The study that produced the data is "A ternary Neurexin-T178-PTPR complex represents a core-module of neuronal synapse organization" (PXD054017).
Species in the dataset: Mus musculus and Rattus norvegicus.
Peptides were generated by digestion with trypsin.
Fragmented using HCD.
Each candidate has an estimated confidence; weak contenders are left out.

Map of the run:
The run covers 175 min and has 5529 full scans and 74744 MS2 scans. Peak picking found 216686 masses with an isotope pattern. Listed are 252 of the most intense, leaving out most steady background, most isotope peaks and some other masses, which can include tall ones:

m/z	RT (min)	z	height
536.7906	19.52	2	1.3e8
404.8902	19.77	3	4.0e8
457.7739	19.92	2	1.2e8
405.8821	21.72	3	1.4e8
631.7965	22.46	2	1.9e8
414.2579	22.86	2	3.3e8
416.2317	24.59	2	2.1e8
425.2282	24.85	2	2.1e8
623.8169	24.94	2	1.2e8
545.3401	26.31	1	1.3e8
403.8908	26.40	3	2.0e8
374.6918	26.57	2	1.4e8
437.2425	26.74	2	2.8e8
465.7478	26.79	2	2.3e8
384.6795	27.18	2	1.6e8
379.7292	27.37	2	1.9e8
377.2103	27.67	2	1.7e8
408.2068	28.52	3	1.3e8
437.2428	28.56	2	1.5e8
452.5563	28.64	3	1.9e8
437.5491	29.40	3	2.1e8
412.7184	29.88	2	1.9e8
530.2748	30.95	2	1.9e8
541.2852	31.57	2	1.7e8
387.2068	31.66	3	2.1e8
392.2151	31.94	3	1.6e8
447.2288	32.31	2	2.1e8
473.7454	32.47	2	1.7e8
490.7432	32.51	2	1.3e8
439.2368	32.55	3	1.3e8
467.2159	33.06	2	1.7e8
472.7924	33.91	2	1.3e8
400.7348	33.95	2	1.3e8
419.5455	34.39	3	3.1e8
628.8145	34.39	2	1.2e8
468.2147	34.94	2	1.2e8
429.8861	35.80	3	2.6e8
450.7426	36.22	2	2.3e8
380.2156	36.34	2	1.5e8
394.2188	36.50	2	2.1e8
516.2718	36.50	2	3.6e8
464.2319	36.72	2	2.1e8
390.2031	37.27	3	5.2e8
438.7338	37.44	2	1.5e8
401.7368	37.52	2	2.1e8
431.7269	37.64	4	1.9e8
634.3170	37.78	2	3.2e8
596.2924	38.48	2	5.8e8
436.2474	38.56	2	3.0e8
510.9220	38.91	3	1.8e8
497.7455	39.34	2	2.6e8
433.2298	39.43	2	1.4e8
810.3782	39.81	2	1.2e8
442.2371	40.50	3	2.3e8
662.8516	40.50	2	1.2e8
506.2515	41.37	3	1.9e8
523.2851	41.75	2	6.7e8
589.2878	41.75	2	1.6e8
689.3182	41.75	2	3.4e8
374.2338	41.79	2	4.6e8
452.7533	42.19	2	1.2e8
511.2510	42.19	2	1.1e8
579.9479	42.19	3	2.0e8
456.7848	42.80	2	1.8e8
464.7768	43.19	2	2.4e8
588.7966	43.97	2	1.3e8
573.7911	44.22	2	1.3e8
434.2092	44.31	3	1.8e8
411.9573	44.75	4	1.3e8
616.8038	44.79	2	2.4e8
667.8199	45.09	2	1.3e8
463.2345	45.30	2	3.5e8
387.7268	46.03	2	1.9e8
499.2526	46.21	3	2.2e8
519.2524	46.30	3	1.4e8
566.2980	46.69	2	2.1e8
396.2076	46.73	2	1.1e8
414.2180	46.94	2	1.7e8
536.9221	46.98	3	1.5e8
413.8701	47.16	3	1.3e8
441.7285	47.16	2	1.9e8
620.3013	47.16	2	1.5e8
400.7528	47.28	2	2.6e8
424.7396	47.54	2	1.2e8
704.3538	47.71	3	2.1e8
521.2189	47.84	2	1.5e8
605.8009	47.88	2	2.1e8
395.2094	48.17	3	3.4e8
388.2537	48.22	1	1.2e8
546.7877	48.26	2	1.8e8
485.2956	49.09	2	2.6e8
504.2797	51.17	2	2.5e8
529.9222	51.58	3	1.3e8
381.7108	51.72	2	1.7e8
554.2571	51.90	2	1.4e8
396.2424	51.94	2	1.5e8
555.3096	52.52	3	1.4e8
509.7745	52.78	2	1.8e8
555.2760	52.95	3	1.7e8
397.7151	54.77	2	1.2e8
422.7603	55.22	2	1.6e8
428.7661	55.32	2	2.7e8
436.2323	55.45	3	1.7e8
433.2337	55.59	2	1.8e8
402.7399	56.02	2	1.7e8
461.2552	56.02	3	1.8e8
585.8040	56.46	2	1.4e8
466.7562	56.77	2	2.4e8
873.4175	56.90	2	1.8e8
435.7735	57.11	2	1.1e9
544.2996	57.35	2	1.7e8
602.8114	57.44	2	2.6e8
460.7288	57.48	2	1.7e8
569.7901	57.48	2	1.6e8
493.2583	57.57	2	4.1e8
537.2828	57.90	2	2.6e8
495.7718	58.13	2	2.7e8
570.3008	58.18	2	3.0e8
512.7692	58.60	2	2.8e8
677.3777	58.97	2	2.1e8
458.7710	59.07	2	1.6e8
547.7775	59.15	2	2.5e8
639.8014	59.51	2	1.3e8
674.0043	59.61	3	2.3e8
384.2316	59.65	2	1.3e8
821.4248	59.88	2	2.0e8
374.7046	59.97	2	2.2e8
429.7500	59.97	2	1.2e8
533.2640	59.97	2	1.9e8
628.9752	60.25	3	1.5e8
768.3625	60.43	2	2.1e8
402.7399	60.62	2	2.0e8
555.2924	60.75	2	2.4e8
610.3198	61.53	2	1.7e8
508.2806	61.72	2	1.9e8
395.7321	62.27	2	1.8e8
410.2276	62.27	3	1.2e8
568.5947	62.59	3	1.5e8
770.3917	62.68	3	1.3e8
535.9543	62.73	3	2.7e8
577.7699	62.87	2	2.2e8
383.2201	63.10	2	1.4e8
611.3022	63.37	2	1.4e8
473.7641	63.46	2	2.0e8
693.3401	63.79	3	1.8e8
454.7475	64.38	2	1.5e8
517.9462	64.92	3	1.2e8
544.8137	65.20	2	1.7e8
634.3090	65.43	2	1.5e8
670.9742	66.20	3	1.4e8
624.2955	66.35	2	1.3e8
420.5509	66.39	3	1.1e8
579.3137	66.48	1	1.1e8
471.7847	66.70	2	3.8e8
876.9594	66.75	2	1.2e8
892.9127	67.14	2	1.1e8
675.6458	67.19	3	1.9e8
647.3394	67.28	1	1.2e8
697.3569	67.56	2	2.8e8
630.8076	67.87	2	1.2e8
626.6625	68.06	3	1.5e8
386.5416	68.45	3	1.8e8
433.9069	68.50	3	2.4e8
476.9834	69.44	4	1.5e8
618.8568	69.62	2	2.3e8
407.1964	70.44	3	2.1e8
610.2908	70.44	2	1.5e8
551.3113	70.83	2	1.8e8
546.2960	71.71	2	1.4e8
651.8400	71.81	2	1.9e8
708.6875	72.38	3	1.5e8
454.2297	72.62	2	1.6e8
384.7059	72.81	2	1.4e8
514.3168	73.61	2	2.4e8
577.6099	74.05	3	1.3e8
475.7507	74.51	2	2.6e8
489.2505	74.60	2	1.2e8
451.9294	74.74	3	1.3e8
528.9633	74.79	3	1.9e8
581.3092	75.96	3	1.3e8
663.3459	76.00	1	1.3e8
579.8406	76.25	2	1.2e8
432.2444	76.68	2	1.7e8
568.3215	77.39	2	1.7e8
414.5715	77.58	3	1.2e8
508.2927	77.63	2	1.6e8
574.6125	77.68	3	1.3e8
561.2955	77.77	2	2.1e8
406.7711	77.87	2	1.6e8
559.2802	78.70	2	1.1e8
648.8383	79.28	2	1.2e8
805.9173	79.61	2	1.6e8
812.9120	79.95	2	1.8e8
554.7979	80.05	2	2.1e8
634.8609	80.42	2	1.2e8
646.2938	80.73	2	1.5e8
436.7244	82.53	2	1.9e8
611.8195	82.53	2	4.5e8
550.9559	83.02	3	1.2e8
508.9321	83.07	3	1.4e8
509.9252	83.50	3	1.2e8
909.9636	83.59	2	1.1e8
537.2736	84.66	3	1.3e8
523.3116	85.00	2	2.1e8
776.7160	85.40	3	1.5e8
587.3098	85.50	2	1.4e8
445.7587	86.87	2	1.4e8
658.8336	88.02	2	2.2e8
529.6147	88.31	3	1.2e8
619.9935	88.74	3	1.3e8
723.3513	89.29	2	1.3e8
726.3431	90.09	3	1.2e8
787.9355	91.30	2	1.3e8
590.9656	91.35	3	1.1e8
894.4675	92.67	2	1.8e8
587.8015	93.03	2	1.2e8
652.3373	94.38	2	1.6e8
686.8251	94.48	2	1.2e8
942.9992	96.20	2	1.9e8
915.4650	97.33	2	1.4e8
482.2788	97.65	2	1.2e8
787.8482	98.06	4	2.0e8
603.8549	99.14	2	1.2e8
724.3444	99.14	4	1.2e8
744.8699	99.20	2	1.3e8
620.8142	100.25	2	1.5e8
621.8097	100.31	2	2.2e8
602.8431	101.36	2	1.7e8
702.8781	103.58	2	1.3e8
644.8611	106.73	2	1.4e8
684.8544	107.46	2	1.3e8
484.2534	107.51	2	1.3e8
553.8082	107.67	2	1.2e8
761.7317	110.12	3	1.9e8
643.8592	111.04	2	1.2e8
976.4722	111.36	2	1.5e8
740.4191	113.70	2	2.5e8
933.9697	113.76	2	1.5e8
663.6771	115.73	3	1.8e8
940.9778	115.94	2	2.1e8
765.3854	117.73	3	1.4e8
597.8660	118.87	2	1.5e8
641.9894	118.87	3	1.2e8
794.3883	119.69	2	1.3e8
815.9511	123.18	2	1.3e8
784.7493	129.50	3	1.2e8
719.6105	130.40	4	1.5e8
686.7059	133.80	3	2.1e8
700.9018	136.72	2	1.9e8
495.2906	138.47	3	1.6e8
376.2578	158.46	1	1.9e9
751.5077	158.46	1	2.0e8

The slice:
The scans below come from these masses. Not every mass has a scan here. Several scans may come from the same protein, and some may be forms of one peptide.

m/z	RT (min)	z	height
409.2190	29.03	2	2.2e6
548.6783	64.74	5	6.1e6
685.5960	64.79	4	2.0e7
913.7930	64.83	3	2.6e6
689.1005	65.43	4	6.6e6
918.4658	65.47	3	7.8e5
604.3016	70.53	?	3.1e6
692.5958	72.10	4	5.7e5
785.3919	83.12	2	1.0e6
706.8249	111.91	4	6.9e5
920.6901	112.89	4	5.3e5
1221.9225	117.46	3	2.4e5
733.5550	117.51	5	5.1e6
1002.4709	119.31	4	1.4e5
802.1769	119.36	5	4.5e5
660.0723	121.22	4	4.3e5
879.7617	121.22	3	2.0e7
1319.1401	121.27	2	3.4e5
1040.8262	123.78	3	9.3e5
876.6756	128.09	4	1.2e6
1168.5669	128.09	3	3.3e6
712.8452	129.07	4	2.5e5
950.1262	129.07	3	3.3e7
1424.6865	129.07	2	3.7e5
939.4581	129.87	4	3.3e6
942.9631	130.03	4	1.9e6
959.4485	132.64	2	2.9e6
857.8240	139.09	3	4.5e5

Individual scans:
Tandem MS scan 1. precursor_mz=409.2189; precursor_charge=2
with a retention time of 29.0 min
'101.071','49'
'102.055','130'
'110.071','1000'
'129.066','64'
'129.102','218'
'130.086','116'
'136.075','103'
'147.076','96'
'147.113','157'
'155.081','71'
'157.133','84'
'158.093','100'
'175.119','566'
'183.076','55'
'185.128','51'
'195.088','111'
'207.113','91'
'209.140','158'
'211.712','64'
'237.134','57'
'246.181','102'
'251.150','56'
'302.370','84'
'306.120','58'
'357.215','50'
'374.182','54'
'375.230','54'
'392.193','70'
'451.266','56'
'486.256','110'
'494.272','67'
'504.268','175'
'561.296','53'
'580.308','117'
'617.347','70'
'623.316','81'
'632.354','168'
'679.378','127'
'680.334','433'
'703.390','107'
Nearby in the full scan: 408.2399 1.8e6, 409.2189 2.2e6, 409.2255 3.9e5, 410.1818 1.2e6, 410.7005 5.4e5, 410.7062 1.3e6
Proposed sequence: EAIEEVK
Confidence in the match: high, 99%
Runners-up: none close
From: Amyloid-beta A4 precursor protein-binding family A member 1 (Apba1, B2RUJ5) (or a close relative)
Ion assignments: a1 = 102.055; y1-H2O = 129.102; y1-NH3 = 130.086; y1 = 147.113; b2-H2O = 183.076; y2 = 246.181; y3-H2O = 357.215; y3 = 375.230; y4-H2O = 486.256; y4 = 504.268; y5 = 617.347

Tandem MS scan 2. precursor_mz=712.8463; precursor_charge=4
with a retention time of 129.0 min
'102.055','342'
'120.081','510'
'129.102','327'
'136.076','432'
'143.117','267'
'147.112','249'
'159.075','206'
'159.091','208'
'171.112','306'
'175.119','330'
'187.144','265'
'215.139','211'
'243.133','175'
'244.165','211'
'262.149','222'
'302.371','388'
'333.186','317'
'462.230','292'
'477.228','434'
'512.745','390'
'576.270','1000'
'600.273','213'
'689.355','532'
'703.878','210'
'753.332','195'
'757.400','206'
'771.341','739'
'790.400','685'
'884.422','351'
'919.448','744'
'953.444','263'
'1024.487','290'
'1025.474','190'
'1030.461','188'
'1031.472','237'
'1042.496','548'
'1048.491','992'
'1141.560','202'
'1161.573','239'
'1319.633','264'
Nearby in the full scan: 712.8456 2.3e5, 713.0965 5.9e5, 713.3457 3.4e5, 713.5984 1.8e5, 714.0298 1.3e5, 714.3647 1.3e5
Proposed sequence: EHGYLGNLSAVASTEGTIEETLNEASR
Confidence in the match: high, 99%
Runners-up: none close
From: Reticulon-4 (Rtn4, Q99P72)
Ion assignments: a1 = 102.055; imm(Y) = 136.076; int. LG-CO = 143.117; int. SA = 159.075; int. LG = 171.112; y1 = 175.119; int. TI-CO = 187.144; int. TI = 215.139; int. IE = 243.133; y2 = 262.149; y3 = 333.186; y4 = 462.230; b9-H2O^2 = 477.228; b10-H2O^2 = 512.745; y5 = 576.270; b5 = 600.273; y6 = 689.355; b7-H2O = 753.332; b7 = 771.341; y7 = 790.400; b8 = 884.422; y8 = 919.448; b9-H2O = 953.444; b10-H2O = 1024.487; b10-NH3 = 1025.474; y9-H2O = 1030.461; y9-NH3 = 1031.472; b10 = 1042.496; y9 = 1048.491; b11 = 1141.560; y10 = 1161.573; y12 = 1319.633

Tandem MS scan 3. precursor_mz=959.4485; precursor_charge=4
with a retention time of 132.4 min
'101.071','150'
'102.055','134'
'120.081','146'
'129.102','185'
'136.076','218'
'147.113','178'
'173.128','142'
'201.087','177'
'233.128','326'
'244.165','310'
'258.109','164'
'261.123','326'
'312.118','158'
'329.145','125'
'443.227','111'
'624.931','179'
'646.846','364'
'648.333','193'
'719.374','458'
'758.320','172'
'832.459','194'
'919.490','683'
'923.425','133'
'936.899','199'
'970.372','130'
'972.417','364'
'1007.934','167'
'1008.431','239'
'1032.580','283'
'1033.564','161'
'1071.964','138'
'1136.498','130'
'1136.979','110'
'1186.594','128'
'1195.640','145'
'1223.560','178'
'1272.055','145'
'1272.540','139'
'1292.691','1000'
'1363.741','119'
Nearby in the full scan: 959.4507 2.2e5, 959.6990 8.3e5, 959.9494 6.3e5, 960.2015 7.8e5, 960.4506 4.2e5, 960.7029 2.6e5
Proposed sequence: TSDS[Phospho]KEEIKEPESFNAAAQEAEAPYISIAC[Carbamidomethyl]DLIK
Confidence in the match: very low, 35%
Runners-up: TS[Phospho]DSKEEIKEPESFNAAAQEAEAPYISIAC[Carbamidomethyl]DLIK (very low, 35%); TSDSKEEIKEPES[Phospho]FNAAAQEAEAPYISIAC[Carbamidomethyl]DLIK (very low, 5%)
From: Reticulon-4 (Rtn4, Q99P72), if the peptide is right
Ion assignments (first sequence): imm(Q) = 101.071; imm(E) = 102.055; imm(F) = 120.081; y1-H2O = 129.102; imm(Y) = 136.076; y1 = 147.113; int. EA = 201.087; int. PY-CO = 233.128; int. QE = 258.109; int. PY = 261.123; int. AQE = 329.145; b16^3 = 624.931; y11^2 = 646.846; y5 = 648.333; y6 = 719.374; y7 = 832.459; y8 = 919.490; b17-H3PO4^2 = 923.425; b16^2 = 936.899; b8 = 970.372; b17^2 = 972.417; b18^2 = 1007.934; b18^2 M+1 = 1008.431; y9 = 1032.580; b19^2 = 1071.964; b20^2 = 1136.498; y10 = 1195.640; b23^2 = 1272.055; b23^2 M+1 = 1272.540; y11 = 1292.691; y12 = 1363.741

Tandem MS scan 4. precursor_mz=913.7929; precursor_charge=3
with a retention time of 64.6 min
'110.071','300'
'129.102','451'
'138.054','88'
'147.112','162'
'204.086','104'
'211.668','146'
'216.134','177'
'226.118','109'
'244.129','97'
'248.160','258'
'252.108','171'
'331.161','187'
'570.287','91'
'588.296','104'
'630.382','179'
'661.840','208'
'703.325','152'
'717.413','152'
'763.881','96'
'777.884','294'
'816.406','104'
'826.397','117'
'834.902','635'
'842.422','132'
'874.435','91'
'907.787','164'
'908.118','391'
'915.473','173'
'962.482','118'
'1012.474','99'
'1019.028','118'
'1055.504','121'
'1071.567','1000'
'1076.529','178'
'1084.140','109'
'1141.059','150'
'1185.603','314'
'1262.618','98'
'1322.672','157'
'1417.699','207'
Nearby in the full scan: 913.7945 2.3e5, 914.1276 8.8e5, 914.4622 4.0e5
Proposed sequence: SKDKEDLVC[Carbamidomethyl]SAALHNPQESPATLTK
Confidence in the match: high, 99%
Runners-up: none close
From: Reticulon-4 (Rtn4, Q99P72)
Ion assignments: imm(H) = 110.071; y1-H2O = 129.102; y1 = 147.112; b2 = 216.134; int. PQ = 226.118; int. KD = 244.129; y2 = 248.160; int. HN = 252.108; b3 = 331.161; b5-H2O = 570.287; b5 = 588.296; y6 = 630.382; y12^2 = 661.840; b6 = 703.325; y7 = 717.413; b14^2 = 777.884; b7 = 816.406; b15-NH3^2 = 826.397; b15^2 = 834.902; precursor-H2O^3 = 907.787; precursor-NH3^3 = 908.118; b8 = 915.473; y18^2 = 962.482; y19^2 = 1019.028; b19^2 = 1055.504; y10 = 1071.567; y20^2 = 1076.529; y21^2 = 1141.059; y11 = 1185.603; y23^2 = 1262.618; y12 = 1322.672; b13 = 1417.699

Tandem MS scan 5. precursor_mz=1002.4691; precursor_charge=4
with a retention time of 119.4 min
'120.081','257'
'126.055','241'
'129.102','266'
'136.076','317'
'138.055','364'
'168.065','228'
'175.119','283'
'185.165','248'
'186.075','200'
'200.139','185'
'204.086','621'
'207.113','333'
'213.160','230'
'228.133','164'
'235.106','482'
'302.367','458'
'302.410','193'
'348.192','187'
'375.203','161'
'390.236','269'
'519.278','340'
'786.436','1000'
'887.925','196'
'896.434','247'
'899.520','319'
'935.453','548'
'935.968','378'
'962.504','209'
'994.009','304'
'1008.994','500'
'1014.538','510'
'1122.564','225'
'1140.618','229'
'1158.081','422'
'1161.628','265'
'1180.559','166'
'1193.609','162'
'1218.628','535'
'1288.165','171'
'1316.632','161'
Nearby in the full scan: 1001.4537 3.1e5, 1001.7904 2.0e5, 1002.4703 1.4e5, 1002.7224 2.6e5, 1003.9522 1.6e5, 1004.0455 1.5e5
Proposed sequence: AYITC[Carbamidomethyl]DSFSSATESTAANIFPVLEDHTSENKTDEKK
Confidence in the match: fairly high, 90%
Runners-up: none close
From: Reticulon-4 (Rtn4, Q99P72)
Ion assignments: imm(F) = 120.081; y1-H2O = 129.102; imm(Y) = 136.076; a2 = 207.113; b2 = 235.106; b3 = 348.192; int. NIF = 375.203; y4 = 519.278; y16^2 = 935.453; y16^2 M+1 = 935.968; y17^2 = 1008.994; y19^2 = 1122.564; y20^2 = 1158.081; y21^2 = 1193.609; y11 = 1316.632

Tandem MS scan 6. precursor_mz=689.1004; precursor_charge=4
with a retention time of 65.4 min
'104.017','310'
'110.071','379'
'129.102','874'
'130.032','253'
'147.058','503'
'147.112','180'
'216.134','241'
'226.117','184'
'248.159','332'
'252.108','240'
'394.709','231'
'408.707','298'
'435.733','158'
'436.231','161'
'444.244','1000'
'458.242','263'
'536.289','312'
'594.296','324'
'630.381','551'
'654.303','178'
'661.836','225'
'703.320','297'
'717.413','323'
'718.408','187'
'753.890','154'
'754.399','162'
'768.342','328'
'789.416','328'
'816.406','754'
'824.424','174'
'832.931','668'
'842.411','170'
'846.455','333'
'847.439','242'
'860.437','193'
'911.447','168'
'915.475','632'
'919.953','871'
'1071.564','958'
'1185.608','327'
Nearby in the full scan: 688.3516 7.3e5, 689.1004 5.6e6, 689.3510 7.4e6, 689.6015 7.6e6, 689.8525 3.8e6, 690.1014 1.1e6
Against scan 4, the neutral mass is about 14.02 Da heavier. Recurring here: scan 4's b8, y1, y2, y6, y7, y10, y11 and y12^2.
Proposed sequence: SKDKEDLVC[Propionamide]SAALHNPQESPATLTK
Confidence in the match: medium, 75%
Runners-up: none close
From: Reticulon-4 (Rtn4, Q99P72), if the peptide is right
Ion assignments: imm(H) = 110.071; y1-H2O = 129.102; y1 = 147.112; b2 = 216.134; int. PQ = 226.117; y2 = 248.159; int. HN = 252.108; b7^2 = 408.707; int. ALHN = 436.231; b8^2 = 458.242; y10^2 = 536.289; y6 = 630.381; y12^2 = 661.836; b6 = 703.320; y7 = 717.413; y7 M+1 = 718.408; y14^2 = 753.890; y14^2 M+1 = 754.399; y15^2 = 789.416; b7 = 816.406; y16-NH3^2 = 824.424; y16^2 = 832.931; y8 = 846.455; y17-NH3^2 = 911.447; b8 = 915.475; y17^2 = 919.953; y10 = 1071.564; y11 = 1185.608

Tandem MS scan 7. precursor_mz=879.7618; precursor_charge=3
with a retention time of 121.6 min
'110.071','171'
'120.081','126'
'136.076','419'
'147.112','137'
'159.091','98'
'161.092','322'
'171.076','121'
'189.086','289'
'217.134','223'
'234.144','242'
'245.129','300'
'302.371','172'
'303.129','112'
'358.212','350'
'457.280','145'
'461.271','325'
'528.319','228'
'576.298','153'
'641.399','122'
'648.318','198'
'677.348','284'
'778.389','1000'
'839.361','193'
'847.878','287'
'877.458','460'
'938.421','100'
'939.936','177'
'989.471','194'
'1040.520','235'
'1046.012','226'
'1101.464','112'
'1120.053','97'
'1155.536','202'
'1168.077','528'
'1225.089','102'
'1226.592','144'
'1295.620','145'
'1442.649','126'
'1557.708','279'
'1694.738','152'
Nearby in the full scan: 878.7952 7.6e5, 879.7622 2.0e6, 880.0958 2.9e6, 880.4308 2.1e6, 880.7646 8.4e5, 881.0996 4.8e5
Proposed sequence: TSNPFLVAIHDSEADYVTTDNLSK
Confidence in the match: high, 99%
Runners-up: none close
From: Reticulon-4 (Rtn4, Q99P72)
Ion assignments: imm(H) = 110.071; imm(F) = 120.081; imm(Y) = 136.076; y1 = 147.112; a2 = 161.092; b2-H2O = 171.076; b2 = 189.086; int. PF-CO = 217.134; y2 = 234.144; int. PF = 245.129; b3 = 303.129; int. PFL = 358.212; int. PFLV = 457.280; y4 = 461.271; int. PFLVA = 528.319; y5 = 576.298; int. PFLVAI = 641.399; y6 = 677.348; y7 = 778.389; y15-NH3^2 = 839.361; y15^2 = 847.878; y8 = 877.458; y17^2 = 939.936; y18^2 = 989.471; y9 = 1040.520; y19^2 = 1046.012; y10 = 1155.536; y21^2 = 1168.077; y22^2 = 1225.089; y11 = 1226.592; y13 = 1442.649; y15 = 1694.738

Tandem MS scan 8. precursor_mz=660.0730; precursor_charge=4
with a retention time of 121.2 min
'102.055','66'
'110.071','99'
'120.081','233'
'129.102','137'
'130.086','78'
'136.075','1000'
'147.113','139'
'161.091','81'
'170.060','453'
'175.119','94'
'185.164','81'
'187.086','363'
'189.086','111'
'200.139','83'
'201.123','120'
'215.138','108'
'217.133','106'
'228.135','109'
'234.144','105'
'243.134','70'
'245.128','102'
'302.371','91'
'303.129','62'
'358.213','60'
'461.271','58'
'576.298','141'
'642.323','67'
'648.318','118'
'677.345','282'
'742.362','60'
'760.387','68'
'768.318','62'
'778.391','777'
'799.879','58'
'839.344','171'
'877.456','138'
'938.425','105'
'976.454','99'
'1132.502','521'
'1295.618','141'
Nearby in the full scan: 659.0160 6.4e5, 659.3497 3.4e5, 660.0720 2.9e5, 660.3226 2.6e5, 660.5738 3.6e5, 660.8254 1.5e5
The same neutral mass as scan 7, at another charge and at about the same time. Shared peaks include scan 7's b3, y1, y2, y4, y5, y6, y7 and y8.
Proposed sequence: TSNPFLVAIHDSEADYVTTDNLSK
Confidence in the match: fairly high, 90%
Runners-up: none close
From: Reticulon-4 (Rtn4, Q99P72)
Ion assignments: imm(E) = 102.055; imm(H) = 110.071; imm(F) = 120.081; y1-H2O = 129.102; y1-NH3 = 130.086; imm(Y) = 136.075; y1 = 147.113; a2 = 161.091; b2 = 189.086; int. NL-CO = 200.139; int. VT = 201.123; int. PF-CO = 217.133; int. NL = 228.135; y2 = 234.144; int. PF = 245.128; b3 = 303.129; int. PFL = 358.213; y4 = 461.271; y5 = 576.298; b6-H2O = 642.323; y6 = 677.345; y7-H2O = 760.387; y7 = 778.391; y8 = 877.456

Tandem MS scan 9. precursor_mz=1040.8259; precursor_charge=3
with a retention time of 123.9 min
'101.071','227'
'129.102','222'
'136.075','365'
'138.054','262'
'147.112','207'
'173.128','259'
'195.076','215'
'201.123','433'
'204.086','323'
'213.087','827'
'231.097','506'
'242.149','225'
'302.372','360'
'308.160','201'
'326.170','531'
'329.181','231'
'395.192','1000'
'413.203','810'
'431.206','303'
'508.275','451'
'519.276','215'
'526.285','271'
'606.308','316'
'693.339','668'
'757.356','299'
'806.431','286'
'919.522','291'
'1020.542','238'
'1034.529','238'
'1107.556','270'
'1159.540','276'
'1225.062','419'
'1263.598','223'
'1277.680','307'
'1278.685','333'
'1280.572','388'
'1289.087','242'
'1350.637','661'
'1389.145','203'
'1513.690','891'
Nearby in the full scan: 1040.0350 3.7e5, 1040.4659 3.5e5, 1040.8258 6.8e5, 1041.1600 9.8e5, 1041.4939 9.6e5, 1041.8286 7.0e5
Proposed sequence: ETISLQMEEFNTAIYSNDDLLSSKEDK
Confidence in the match: high, 99%
Runners-up: none close
From: Reticulon-4 (Rtn4, Q99P72)
Ion assignments: imm(Q) = 101.071; y1-H2O = 129.102; imm(Y) = 136.075; y1 = 147.112; int. IS-CO = 173.128; int. IS = 201.123; b2-H2O = 213.087; b2 = 231.097; int. LQ = 242.149; b3-H2O = 326.170; int. SLQ = 329.181; y7-NH3^2 = 395.192; b4-H2O = 413.203; b4 = 431.206; y4 = 519.276; b5-H2O = 526.285; y5 = 606.308; y6 = 693.339; y13^2 = 757.356; y7 = 806.431; y8 = 919.522; y9 = 1034.529; y20^2 = 1159.540; y21^2 = 1225.062; y11 = 1263.598; y22-NH3^2 = 1280.572; y22^2 = 1289.087; y12 = 1350.637; y24^2 = 1389.145; y13 = 1513.690

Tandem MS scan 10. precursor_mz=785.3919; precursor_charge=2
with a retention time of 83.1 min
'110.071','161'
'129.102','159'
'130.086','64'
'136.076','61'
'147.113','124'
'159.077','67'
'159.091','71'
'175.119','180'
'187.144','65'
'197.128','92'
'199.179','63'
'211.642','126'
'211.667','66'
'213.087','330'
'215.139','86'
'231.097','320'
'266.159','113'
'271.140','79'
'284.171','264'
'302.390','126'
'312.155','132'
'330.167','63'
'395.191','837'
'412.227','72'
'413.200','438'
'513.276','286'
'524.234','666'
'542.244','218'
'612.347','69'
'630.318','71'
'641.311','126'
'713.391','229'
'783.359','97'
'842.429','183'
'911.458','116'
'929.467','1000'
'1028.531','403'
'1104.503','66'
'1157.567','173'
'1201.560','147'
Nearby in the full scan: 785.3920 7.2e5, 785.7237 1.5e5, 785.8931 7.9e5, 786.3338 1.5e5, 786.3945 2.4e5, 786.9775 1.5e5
Proposed sequence: ESLT[Dehydrated]EVSETVTQHK
Confidence in the match: medium, 80%
Runners-up: none close
From: Reticulon-4 (Rtn4, Q99P72), if the peptide is right
Ion assignments: imm(H) = 110.071; y1-H2O = 129.102; y1-NH3 = 130.086; y1 = 147.113; int. LT[Dehydrated] = 197.128; int. T[Dehydrated]E = 213.087; int. ET = 231.097; y2-H2O = 266.159; y2 = 284.171; b3-H2O = 312.155; b3 = 330.167; b4-H2O = 395.191; y3 = 412.227; b4 = 413.200; y4 = 513.276; b5-H2O = 524.234; b5 = 542.244; y5 = 612.347; b6 = 641.311; y6 = 713.391; y7 = 842.429; y8-H2O = 911.458; y8 = 929.467; y9 = 1028.531; y10 = 1157.567

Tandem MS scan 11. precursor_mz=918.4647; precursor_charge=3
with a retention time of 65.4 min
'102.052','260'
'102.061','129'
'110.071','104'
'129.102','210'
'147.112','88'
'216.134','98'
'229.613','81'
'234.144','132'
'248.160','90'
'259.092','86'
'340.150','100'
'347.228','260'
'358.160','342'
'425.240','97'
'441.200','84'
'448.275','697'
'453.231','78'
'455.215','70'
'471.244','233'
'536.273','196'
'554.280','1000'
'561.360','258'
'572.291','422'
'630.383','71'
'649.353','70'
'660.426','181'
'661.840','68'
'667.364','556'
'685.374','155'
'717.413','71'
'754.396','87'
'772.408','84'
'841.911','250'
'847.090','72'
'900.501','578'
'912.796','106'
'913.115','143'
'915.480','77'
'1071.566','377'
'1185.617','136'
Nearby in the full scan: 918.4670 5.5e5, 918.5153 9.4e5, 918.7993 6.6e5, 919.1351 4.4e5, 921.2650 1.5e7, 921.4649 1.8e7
Proposed sequence: SKDKEDLVC[Propionamide]SAALHNPQESPATLTK
Confidence in the match: very low, 35%
Runners-up: none close
From: Reticulon-4 (Rtn4, Q99P72), if the peptide is right
Ion assignments: imm(E) = 102.052; imm(H) = 110.071; y1-H2O = 129.102; y1 = 147.112; b2 = 216.134; y2 = 248.160; int. EDL-H2O = 340.150; int. EDL = 358.160; y6 = 630.383; y12^2 = 661.840; y7 = 717.413; b15^2 = 841.911; precursor-NH3^3 = 912.796; precursor-NH3^3 M+1 = 913.115; b8 = 915.480; y10 = 1071.566; y11 = 1185.617

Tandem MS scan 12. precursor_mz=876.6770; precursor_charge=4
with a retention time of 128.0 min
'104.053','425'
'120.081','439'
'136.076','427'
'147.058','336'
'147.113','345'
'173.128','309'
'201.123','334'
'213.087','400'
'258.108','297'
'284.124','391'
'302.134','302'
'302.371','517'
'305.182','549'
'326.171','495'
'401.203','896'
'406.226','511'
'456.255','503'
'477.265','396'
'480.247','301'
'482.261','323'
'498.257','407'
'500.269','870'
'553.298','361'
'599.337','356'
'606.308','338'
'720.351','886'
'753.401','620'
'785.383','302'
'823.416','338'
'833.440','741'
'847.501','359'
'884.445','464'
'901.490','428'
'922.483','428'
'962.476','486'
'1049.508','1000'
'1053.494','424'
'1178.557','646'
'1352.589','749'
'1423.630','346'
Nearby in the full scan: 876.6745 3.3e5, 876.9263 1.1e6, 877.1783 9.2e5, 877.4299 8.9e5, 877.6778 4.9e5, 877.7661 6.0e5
Proposed sequence: VTEAVVATMPEGLTPDLVQEAC[Propionamide]ESELNEATGTK
Confidence in the match: fairly high, 85%
Runners-up: none close
From: Reticulon-4 (Rtn4, Q99P72)
Ion assignments: imm(M) = 104.053; y1 = 147.113; a2 = 173.128; b2 = 201.123; int. PD = 213.087; int. QE = 258.108; int. PEG = 284.124; int. TEA = 302.134; y3 = 305.182; int. PDL = 326.171; b4 = 401.203; y4 = 406.226; y5 = 477.265; b5-H2O = 482.261; int. PEGLT = 498.257; b5 = 500.269; int. PDLVQ = 553.298; b6 = 599.337; y6 = 606.308; y7 = 720.351; y8 = 833.440; b9-H2O = 884.445; y9 = 962.476; y10 = 1049.508; y11 = 1178.557; y12 = 1352.589; y13 = 1423.630

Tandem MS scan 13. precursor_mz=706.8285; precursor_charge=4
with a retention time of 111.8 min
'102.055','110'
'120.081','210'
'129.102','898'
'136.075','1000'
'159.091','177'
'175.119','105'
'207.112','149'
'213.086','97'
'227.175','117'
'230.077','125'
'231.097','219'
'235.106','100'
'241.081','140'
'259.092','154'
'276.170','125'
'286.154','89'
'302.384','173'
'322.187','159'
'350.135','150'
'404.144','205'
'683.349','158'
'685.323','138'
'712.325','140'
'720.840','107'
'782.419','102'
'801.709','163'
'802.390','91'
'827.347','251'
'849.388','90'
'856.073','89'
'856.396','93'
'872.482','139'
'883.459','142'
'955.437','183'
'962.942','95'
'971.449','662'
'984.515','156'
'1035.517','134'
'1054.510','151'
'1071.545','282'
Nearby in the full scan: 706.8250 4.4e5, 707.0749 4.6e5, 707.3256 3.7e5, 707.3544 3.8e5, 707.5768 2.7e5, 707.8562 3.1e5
Proposed sequence: EEYADFKPFEQAWEVKDTYEGSR
Confidence in the match: fairly high, 90%
Runners-up: none close
From: Reticulon-4 (Rtn4, Q99P72)
Ion assignments: a1 = 102.055; imm(F) = 120.081; imm(Y) = 136.075; imm(W) = 159.091; y1 = 175.119; int. YA-CO = 207.112; a2 = 231.097; int. YA = 235.106; b2-H2O = 241.081; b2 = 259.092; int. FK = 276.170; int. YAD = 350.135; b3-H2O = 404.144; y11^2 = 685.323; y6 = 712.325; y12^2 = 720.840; y20^3 = 801.709; y7 = 827.347; y14^2 = 849.388; y21^3 = 856.073; y21^3 M+1 = 856.396; y8 = 955.437; y16-NH3^2 = 962.942; y16^2 = 971.449; y9 = 1054.510
Probable second peptide in the scan: GGDLSTTVFVDFR, charge 2, m/z 707.35; its peaks: b3 = 230.077; y2 = 322.187; y5 = 683.349; y6 = 782.419; y7 = 883.459; y8 = 984.515; y9 = 1071.545

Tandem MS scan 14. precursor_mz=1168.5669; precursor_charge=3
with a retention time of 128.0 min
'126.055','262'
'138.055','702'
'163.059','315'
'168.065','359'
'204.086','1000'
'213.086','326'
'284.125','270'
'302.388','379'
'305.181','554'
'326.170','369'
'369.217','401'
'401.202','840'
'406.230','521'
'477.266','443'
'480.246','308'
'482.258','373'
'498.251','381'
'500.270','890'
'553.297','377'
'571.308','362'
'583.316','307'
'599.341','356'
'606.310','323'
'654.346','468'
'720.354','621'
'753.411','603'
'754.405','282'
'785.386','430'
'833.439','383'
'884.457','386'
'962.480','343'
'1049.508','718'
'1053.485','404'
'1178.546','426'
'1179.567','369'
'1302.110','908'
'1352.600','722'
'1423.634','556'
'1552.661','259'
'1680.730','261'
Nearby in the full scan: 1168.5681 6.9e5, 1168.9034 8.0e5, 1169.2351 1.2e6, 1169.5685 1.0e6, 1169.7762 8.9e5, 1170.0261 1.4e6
The same neutral mass as scan 12, at another charge and at about the same time. Recurring here: scan 12's y6, y7, y8, y9, y10, y11, y12 and y13.
Proposed sequence: VTEAVVATMPEGLTPDLVQEAC[Propionamide]ESELNEATGTK
Confidence in the match: fairly high, 90%
Runners-up: none close
From: Reticulon-4 (Rtn4, Q99P72)
Ion assignments: int. PD = 213.086; int. PEG = 284.125; y3 = 305.181; int. PDL = 326.170; int. GLTP = 369.217; b4 = 401.202; y4 = 406.230; y5 = 477.266; b5-H2O = 482.258; int. PEGLT = 498.251; b5 = 500.270; int. PDLVQ = 553.297; b6 = 599.341; y6 = 606.310; y7 = 720.354; b8-H2O = 753.411; b8-H2O M+1 = 754.405; y8 = 833.439; b9-H2O = 884.457; y9 = 962.480; y10 = 1049.508; y11 = 1178.546; y22-H2O^2 = 1179.567; y12 = 1352.600; y13 = 1423.634; y14 = 1552.661; y15 = 1680.730

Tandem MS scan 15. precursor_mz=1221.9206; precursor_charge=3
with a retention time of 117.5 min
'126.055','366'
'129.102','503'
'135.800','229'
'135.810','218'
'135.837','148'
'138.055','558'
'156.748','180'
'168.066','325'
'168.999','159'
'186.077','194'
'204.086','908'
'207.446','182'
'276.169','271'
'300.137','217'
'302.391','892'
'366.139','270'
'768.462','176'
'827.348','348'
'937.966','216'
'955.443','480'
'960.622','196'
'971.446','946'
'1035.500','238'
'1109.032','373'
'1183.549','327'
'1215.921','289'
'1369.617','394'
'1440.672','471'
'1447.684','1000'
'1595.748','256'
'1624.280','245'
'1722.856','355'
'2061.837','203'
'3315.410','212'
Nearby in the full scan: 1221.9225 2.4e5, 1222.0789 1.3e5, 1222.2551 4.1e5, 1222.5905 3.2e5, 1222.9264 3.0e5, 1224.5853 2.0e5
Relative to scan 13, the neutral mass is about 839.46 Da heavier. Recurring here: scan 13's y7, y8 and y16^2.
Proposed sequence: MSVVAPVREEYADFKPFEQAWEVKDTYEGSR
Confidence in the match: fairly high, 90%
Runners-up: none close
From: Reticulon-4 (Rtn4, Q99P72)
Ion assignments: int. FK = 276.169; b3-H2O = 300.137; y7 = 827.348; y8 = 955.443; y16^2 = 971.446; y17^2 = 1035.500; y18^2 = 1109.032; y10 = 1183.549; precursor-H2O^3 = 1215.921; y11 = 1369.617; y12 = 1440.672; b13 = 1447.684; y27^2 = 1624.280; b15 = 1722.856

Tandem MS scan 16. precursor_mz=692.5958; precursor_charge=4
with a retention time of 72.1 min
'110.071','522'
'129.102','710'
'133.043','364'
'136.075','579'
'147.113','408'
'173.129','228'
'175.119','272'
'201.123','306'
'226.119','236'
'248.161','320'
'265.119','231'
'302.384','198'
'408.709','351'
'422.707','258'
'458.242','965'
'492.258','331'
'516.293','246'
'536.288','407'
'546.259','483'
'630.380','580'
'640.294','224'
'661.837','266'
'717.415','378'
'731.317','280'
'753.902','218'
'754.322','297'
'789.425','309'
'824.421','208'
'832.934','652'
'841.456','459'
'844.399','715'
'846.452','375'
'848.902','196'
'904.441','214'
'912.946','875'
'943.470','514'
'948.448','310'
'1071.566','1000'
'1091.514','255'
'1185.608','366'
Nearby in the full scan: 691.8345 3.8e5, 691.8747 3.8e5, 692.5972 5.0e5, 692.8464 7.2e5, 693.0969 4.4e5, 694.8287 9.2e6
Proposed sequence: [Formyl]-SKDKEDLVC[Carbamidomethyl]SAALHNPQESPATLTK
Confidence in the match: very low, 35%
Runners-up: SK[Formyl]DKEDLVC[Carbamidomethyl]SAALHNPQESPATLTK (very low, 20%); SKDK[Formyl]EDLVC[Carbamidomethyl]SAALHNPQESPATLTK (very low, 20%); S[Formyl]KDKEDLVC[Carbamidomethyl]SAALHNPQESPATLTK (very low, 10%)
From: Reticulon-4 (Rtn4, Q99P72)
Ion assignments (first sequence): imm(H) = 110.071; y1-H2O = 129.102; imm(C(cam)) = 133.043; y1 = 147.113; b2-H2O = 226.119; y2 = 248.161; b7^2 = 422.707; y10^2 = 536.288; y6 = 630.380; y12^2 = 661.837; y7 = 717.415; b6 = 731.317; y14^2 = 753.902; y15^2 = 789.425; y16-NH3^2 = 824.421; y16^2 = 832.934; b7 = 844.399; y8 = 846.452; b15^2 = 848.902; y17-NH3^2 = 904.441; y17^2 = 912.946; b8 = 943.470; y10 = 1071.566; y11 = 1185.608

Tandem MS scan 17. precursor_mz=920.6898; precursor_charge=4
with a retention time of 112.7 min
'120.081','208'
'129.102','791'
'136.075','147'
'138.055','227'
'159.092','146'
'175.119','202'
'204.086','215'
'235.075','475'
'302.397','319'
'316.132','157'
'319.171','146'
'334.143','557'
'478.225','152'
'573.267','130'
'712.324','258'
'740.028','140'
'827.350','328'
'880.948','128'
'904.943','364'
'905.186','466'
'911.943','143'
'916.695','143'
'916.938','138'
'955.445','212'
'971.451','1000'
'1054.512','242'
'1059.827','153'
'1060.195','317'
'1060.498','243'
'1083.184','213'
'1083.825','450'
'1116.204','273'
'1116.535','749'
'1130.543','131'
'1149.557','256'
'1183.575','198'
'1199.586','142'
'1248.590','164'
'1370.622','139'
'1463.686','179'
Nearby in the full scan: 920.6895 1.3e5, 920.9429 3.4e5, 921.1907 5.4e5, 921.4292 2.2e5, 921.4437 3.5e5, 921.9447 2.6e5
Against scan 15, this peptide measures about 15.99 Da heavier. Shared peaks include that scan's y7, y8 and y16^2. Shifted by that mass: scan 15's b13 to 1463.686.
Proposed sequence: M[Oxidation]SVVAPVREEYADFKPFEQAWEVKDTYEGSR
Confidence in the match: fairly high, 90%
Runners-up: none close
From: Reticulon-4 (Rtn4, Q99P72)
Ion assignments: imm(F) = 120.081; imm(Y) = 136.075; imm(W) = 159.092; y1 = 175.119; b2 = 235.075; b3-H2O = 316.132; y3 = 319.171; b3 = 334.143; y8^2 = 478.225; int. PFEQA = 573.267; y6 = 712.324; y7 = 827.350; y8 = 955.445; y16^2 = 971.451; y9 = 1054.512; y27^3 = 1083.184; y28^3 = 1116.204; y28^3 M+1 = 1116.535; b13 = 1463.686

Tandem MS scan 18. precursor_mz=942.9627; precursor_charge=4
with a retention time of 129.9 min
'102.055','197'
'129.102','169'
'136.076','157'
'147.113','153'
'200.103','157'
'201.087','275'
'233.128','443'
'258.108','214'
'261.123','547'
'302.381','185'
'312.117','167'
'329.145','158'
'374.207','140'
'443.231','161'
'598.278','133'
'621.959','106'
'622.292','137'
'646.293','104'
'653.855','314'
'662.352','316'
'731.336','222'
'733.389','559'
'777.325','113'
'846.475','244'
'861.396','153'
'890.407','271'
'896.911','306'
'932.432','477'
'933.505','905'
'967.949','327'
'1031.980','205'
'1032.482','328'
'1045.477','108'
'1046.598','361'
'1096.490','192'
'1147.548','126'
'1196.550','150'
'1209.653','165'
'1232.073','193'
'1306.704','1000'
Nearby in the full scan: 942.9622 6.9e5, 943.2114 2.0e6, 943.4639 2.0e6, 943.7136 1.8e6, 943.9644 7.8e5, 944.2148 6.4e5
Proposed sequence: TSDSKEEIKEPESFNAAAQEAEAPYISIAC[Propionamide]DLIK
Confidence in the match: medium, 70%
Runners-up: none close
From: Reticulon-4 (Rtn4, Q99P72), if the peptide is right
Ion assignments: imm(E) = 102.055; y1-H2O = 129.102; imm(Y) = 136.076; y1 = 147.113; int. AQ = 200.103; int. EA = 201.087; int. PY-CO = 233.128; int. QE = 258.108; int. PY = 261.123; int. AQE = 329.145; int. PYI = 374.207; b16^3 = 598.278; b17^3 = 621.959; b17^3 M+1 = 622.292; y11^2 = 653.855; y5 = 662.352; b20^3 = 731.336; y6 = 733.389; b7 = 777.325; y7 = 846.475; b15^2 = 861.396; b8 = 890.407; b16^2 = 896.911; b17^2 = 932.432; y8 = 933.505; b18^2 = 967.949; b19^2 = 1031.980; b19^2 M+1 = 1032.482; y9 = 1046.598; b10 = 1147.548; b22^2 = 1196.550; y10 = 1209.653; y11 = 1306.704

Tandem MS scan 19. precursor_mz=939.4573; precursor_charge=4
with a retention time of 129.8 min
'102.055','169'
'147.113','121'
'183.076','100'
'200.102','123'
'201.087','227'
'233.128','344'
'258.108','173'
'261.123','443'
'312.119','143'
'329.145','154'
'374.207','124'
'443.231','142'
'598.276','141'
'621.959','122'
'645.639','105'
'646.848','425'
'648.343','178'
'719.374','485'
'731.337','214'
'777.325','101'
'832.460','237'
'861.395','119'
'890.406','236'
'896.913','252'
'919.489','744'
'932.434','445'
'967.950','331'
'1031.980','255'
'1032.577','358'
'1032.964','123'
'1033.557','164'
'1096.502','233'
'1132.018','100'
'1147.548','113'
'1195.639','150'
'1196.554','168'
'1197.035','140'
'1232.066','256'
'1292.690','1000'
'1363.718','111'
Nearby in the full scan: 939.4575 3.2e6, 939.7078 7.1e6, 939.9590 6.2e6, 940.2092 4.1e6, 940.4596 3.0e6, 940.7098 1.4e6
Proposed sequence: TSDSKEEIKEPESFNAAAQEAEAPYISIAC[Carbamidomethyl]DLIK
Confidence in the match: high, 99%
Runners-up: none close
From: Reticulon-4 (Rtn4, Q99P72)
Ion assignments: imm(E) = 102.055; y1 = 147.113; int. EA-H2O = 183.076; int. AQ = 200.102; int. EA = 201.087; int. PY-CO = 233.128; int. QE = 258.108; int. PY = 261.123; int. AQE = 329.145; int. PYI = 374.207; b16^3 = 598.276; b17^3 = 621.959; b18^3 = 645.639; y11^2 = 646.848; y5 = 648.343; y6 = 719.374; b20^3 = 731.337; b7 = 777.325; y7 = 832.460; b15^2 = 861.395; b8 = 890.406; b16^2 = 896.913; y8 = 919.489; b17^2 = 932.434; b18^2 = 967.950; b19^2 = 1031.980; y9 = 1032.577; b20^2 = 1096.502; b21^2 = 1132.018; b10 = 1147.548; y10 = 1195.639; b22^2 = 1196.554; b23^2 = 1232.066; y11 = 1292.690; y12 = 1363.718

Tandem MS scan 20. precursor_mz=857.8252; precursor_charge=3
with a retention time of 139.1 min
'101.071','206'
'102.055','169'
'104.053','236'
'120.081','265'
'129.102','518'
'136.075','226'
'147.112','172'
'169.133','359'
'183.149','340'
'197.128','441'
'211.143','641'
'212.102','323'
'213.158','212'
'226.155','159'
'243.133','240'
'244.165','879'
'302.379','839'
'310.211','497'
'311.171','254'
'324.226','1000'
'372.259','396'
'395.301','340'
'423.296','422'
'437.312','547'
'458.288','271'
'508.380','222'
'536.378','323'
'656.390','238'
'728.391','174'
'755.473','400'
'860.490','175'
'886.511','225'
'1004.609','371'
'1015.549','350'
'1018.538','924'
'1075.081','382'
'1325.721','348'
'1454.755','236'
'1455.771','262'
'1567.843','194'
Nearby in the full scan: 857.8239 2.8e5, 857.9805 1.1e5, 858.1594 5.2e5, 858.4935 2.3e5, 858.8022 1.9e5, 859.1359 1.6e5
Proposed sequence: VPLLLPNVSALES[Dehydrated]QIEMGNIVKPK
Confidence in the match: medium, 75%
Runners-up: VPLLLPNVSALE[Dehydrated]SQIEMGNIVKPK (very low, 5%)
From: Reticulon-4 (Rtn4, Q99P72), if the peptide is right
Ion assignments (first sequence): imm(Q) = 101.071; imm(E) = 102.055; imm(M) = 104.053; y1-H2O = 129.102; y1 = 147.112; a2 = 169.133; int. PL-CO = 183.149; b2 = 197.128; int. PL = 211.143; int. PN = 212.102; int. IV = 213.158; y2-H2O = 226.155; int. LE = 243.133; y2 = 244.165; b3 = 310.211; int. PNV = 311.171; int. PLL = 324.226; y3 = 372.259; a4 = 395.301; b4 = 423.296; int. PLLL = 437.312; a5 = 508.380; b5 = 536.378; y7 = 755.473; y8 = 886.511; b10 = 1004.609; y9 = 1015.549; y19^2 = 1018.538; y20^2 = 1075.081; y12 = 1325.721; y13 = 1454.755; y13 M+1 = 1455.771; y14 = 1567.843

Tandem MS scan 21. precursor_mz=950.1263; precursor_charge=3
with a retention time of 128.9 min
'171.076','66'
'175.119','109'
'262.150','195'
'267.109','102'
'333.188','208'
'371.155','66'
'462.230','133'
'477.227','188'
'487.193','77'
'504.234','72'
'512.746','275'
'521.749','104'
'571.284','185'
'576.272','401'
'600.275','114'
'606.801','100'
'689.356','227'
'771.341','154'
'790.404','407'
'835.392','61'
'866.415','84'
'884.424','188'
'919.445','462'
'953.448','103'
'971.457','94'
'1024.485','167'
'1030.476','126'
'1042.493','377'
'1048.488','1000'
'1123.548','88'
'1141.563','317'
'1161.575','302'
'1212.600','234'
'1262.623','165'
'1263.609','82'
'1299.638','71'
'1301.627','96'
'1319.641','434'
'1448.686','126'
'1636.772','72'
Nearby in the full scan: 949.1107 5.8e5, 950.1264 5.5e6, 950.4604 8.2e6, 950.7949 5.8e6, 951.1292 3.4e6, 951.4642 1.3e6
The same neutral mass as scan 2, in a different charge state and at about the same time. The peaks in common include scan 2's y4, y5, y6, y7, y8, y9, y10 and y12.
Proposed sequence: EHGYLGNLSAVASTEGTIEETLNEASR
Confidence in the match: high, 98%
Runners-up: none close
From: Reticulon-4 (Rtn4, Q99P72)
Ion assignments: y1 = 175.119; y2 = 262.150; b2 = 267.109; y3 = 333.188; y4 = 462.230; b9-H2O^2 = 477.227; b4 = 487.193; b10-H2O^2 = 512.746; b10^2 = 521.749; b11^2 = 571.284; y5 = 576.272; b5 = 600.275; b12^2 = 606.801; y6 = 689.356; b7 = 771.341; y7 = 790.404; b17-H2O^2 = 835.392; b8-H2O = 866.415; b8 = 884.424; y8 = 919.445; b9-H2O = 953.448; b9 = 971.457; b10-H2O = 1024.485; y9-H2O = 1030.476; b10 = 1042.493; y9 = 1048.488; b11-H2O = 1123.548; b11 = 1141.563; y10 = 1161.575; b12 = 1212.600; y11 = 1262.623; y11 M+1 = 1263.609; b13 = 1299.638; y12-H2O = 1301.627; y12 = 1319.641; y13 = 1448.686; y15 = 1636.772

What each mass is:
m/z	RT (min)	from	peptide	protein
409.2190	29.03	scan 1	EAIEEVK	Apba1 (or a close relative)
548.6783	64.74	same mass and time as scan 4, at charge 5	SKDKEDLVC[Carbamidomethyl]SAALHNPQESPATLTK	Rtn4
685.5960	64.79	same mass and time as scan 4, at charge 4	SKDKEDLVC[Carbamidomethyl]SAALHNPQESPATLTK	Rtn4
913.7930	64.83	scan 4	SKDKEDLVC[Carbamidomethyl]SAALHNPQESPATLTK	Rtn4
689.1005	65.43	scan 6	SKDKEDLVC[Propionamide]SAALHNPQESPATLTK (uncertain)	Rtn4, if the peptide is right
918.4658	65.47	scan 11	SKDKEDLVC[Propionamide]SAALHNPQESPATLTK (only a guess)	Rtn4, if the peptide is right
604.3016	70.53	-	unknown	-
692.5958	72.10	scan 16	[Formyl]-SKDKEDLVC[Carbamidomethyl]SAALHNPQESPATLTK (site uncertain)	Rtn4
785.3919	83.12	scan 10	ESLT[Dehydrated]EVSETVTQHK (uncertain)	Rtn4, if the peptide is right
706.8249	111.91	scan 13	EEYADFKPFEQAWEVKDTYEGSR	Rtn4
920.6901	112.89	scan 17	M[Oxidation]SVVAPVREEYADFKPFEQAWEVKDTYEGSR	Rtn4
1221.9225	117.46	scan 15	MSVVAPVREEYADFKPFEQAWEVKDTYEGSR	Rtn4
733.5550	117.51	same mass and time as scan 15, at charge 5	MSVVAPVREEYADFKPFEQAWEVKDTYEGSR	Rtn4
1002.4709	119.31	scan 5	AYITC[Carbamidomethyl]DSFSSATESTAANIFPVLEDHTSENKTDEKK	Rtn4
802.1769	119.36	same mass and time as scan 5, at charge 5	AYITC[Carbamidomethyl]DSFSSATESTAANIFPVLEDHTSENKTDEKK	Rtn4
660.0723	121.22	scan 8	TSNPFLVAIHDSEADYVTTDNLSK	Rtn4
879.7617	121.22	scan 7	TSNPFLVAIHDSEADYVTTDNLSK	Rtn4
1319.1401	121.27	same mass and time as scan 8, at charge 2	TSNPFLVAIHDSEADYVTTDNLSK	Rtn4
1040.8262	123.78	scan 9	ETISLQMEEFNTAIYSNDDLLSSKEDK	Rtn4
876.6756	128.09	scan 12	VTEAVVATMPEGLTPDLVQEAC[Propionamide]ESELNEATGTK	Rtn4
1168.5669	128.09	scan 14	VTEAVVATMPEGLTPDLVQEAC[Propionamide]ESELNEATGTK	Rtn4
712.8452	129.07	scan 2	EHGYLGNLSAVASTEGTIEETLNEASR	Rtn4
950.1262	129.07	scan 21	EHGYLGNLSAVASTEGTIEETLNEASR	Rtn4
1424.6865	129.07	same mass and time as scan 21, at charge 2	EHGYLGNLSAVASTEGTIEETLNEASR	Rtn4
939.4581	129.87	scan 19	TSDSKEEIKEPESFNAAAQEAEAPYISIAC[Carbamidomethyl]DLIK	Rtn4
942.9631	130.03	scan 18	TSDSKEEIKEPESFNAAAQEAEAPYISIAC[Propionamide]DLIK (uncertain)	Rtn4, if the peptide is right
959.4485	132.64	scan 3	TSDS[Phospho]KEEIKEPESFNAAAQEAEAPYISIAC[Carbamidomethyl]DLIK (only a guess)	Rtn4, if the peptide is right
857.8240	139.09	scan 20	VPLLLPNVSALES[Dehydrated]QIEMGNIVKPK (uncertain)	Rtn4, if the peptide is right

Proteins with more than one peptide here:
- Scans 2, 4, 5, 7, 8, 9, 12, 13, 14, 15, 16, 17, 19 and 21: 9 peptides of Reticulon-4 (Rtn4, Q99P72). These scans cover residues 232-258, 311-335, 357-387, 440-475, 492-548, 648-681 and 802-828 of its 1162 residues. Scans 3, 6, 10, 11, 18 and 20 may belong here too.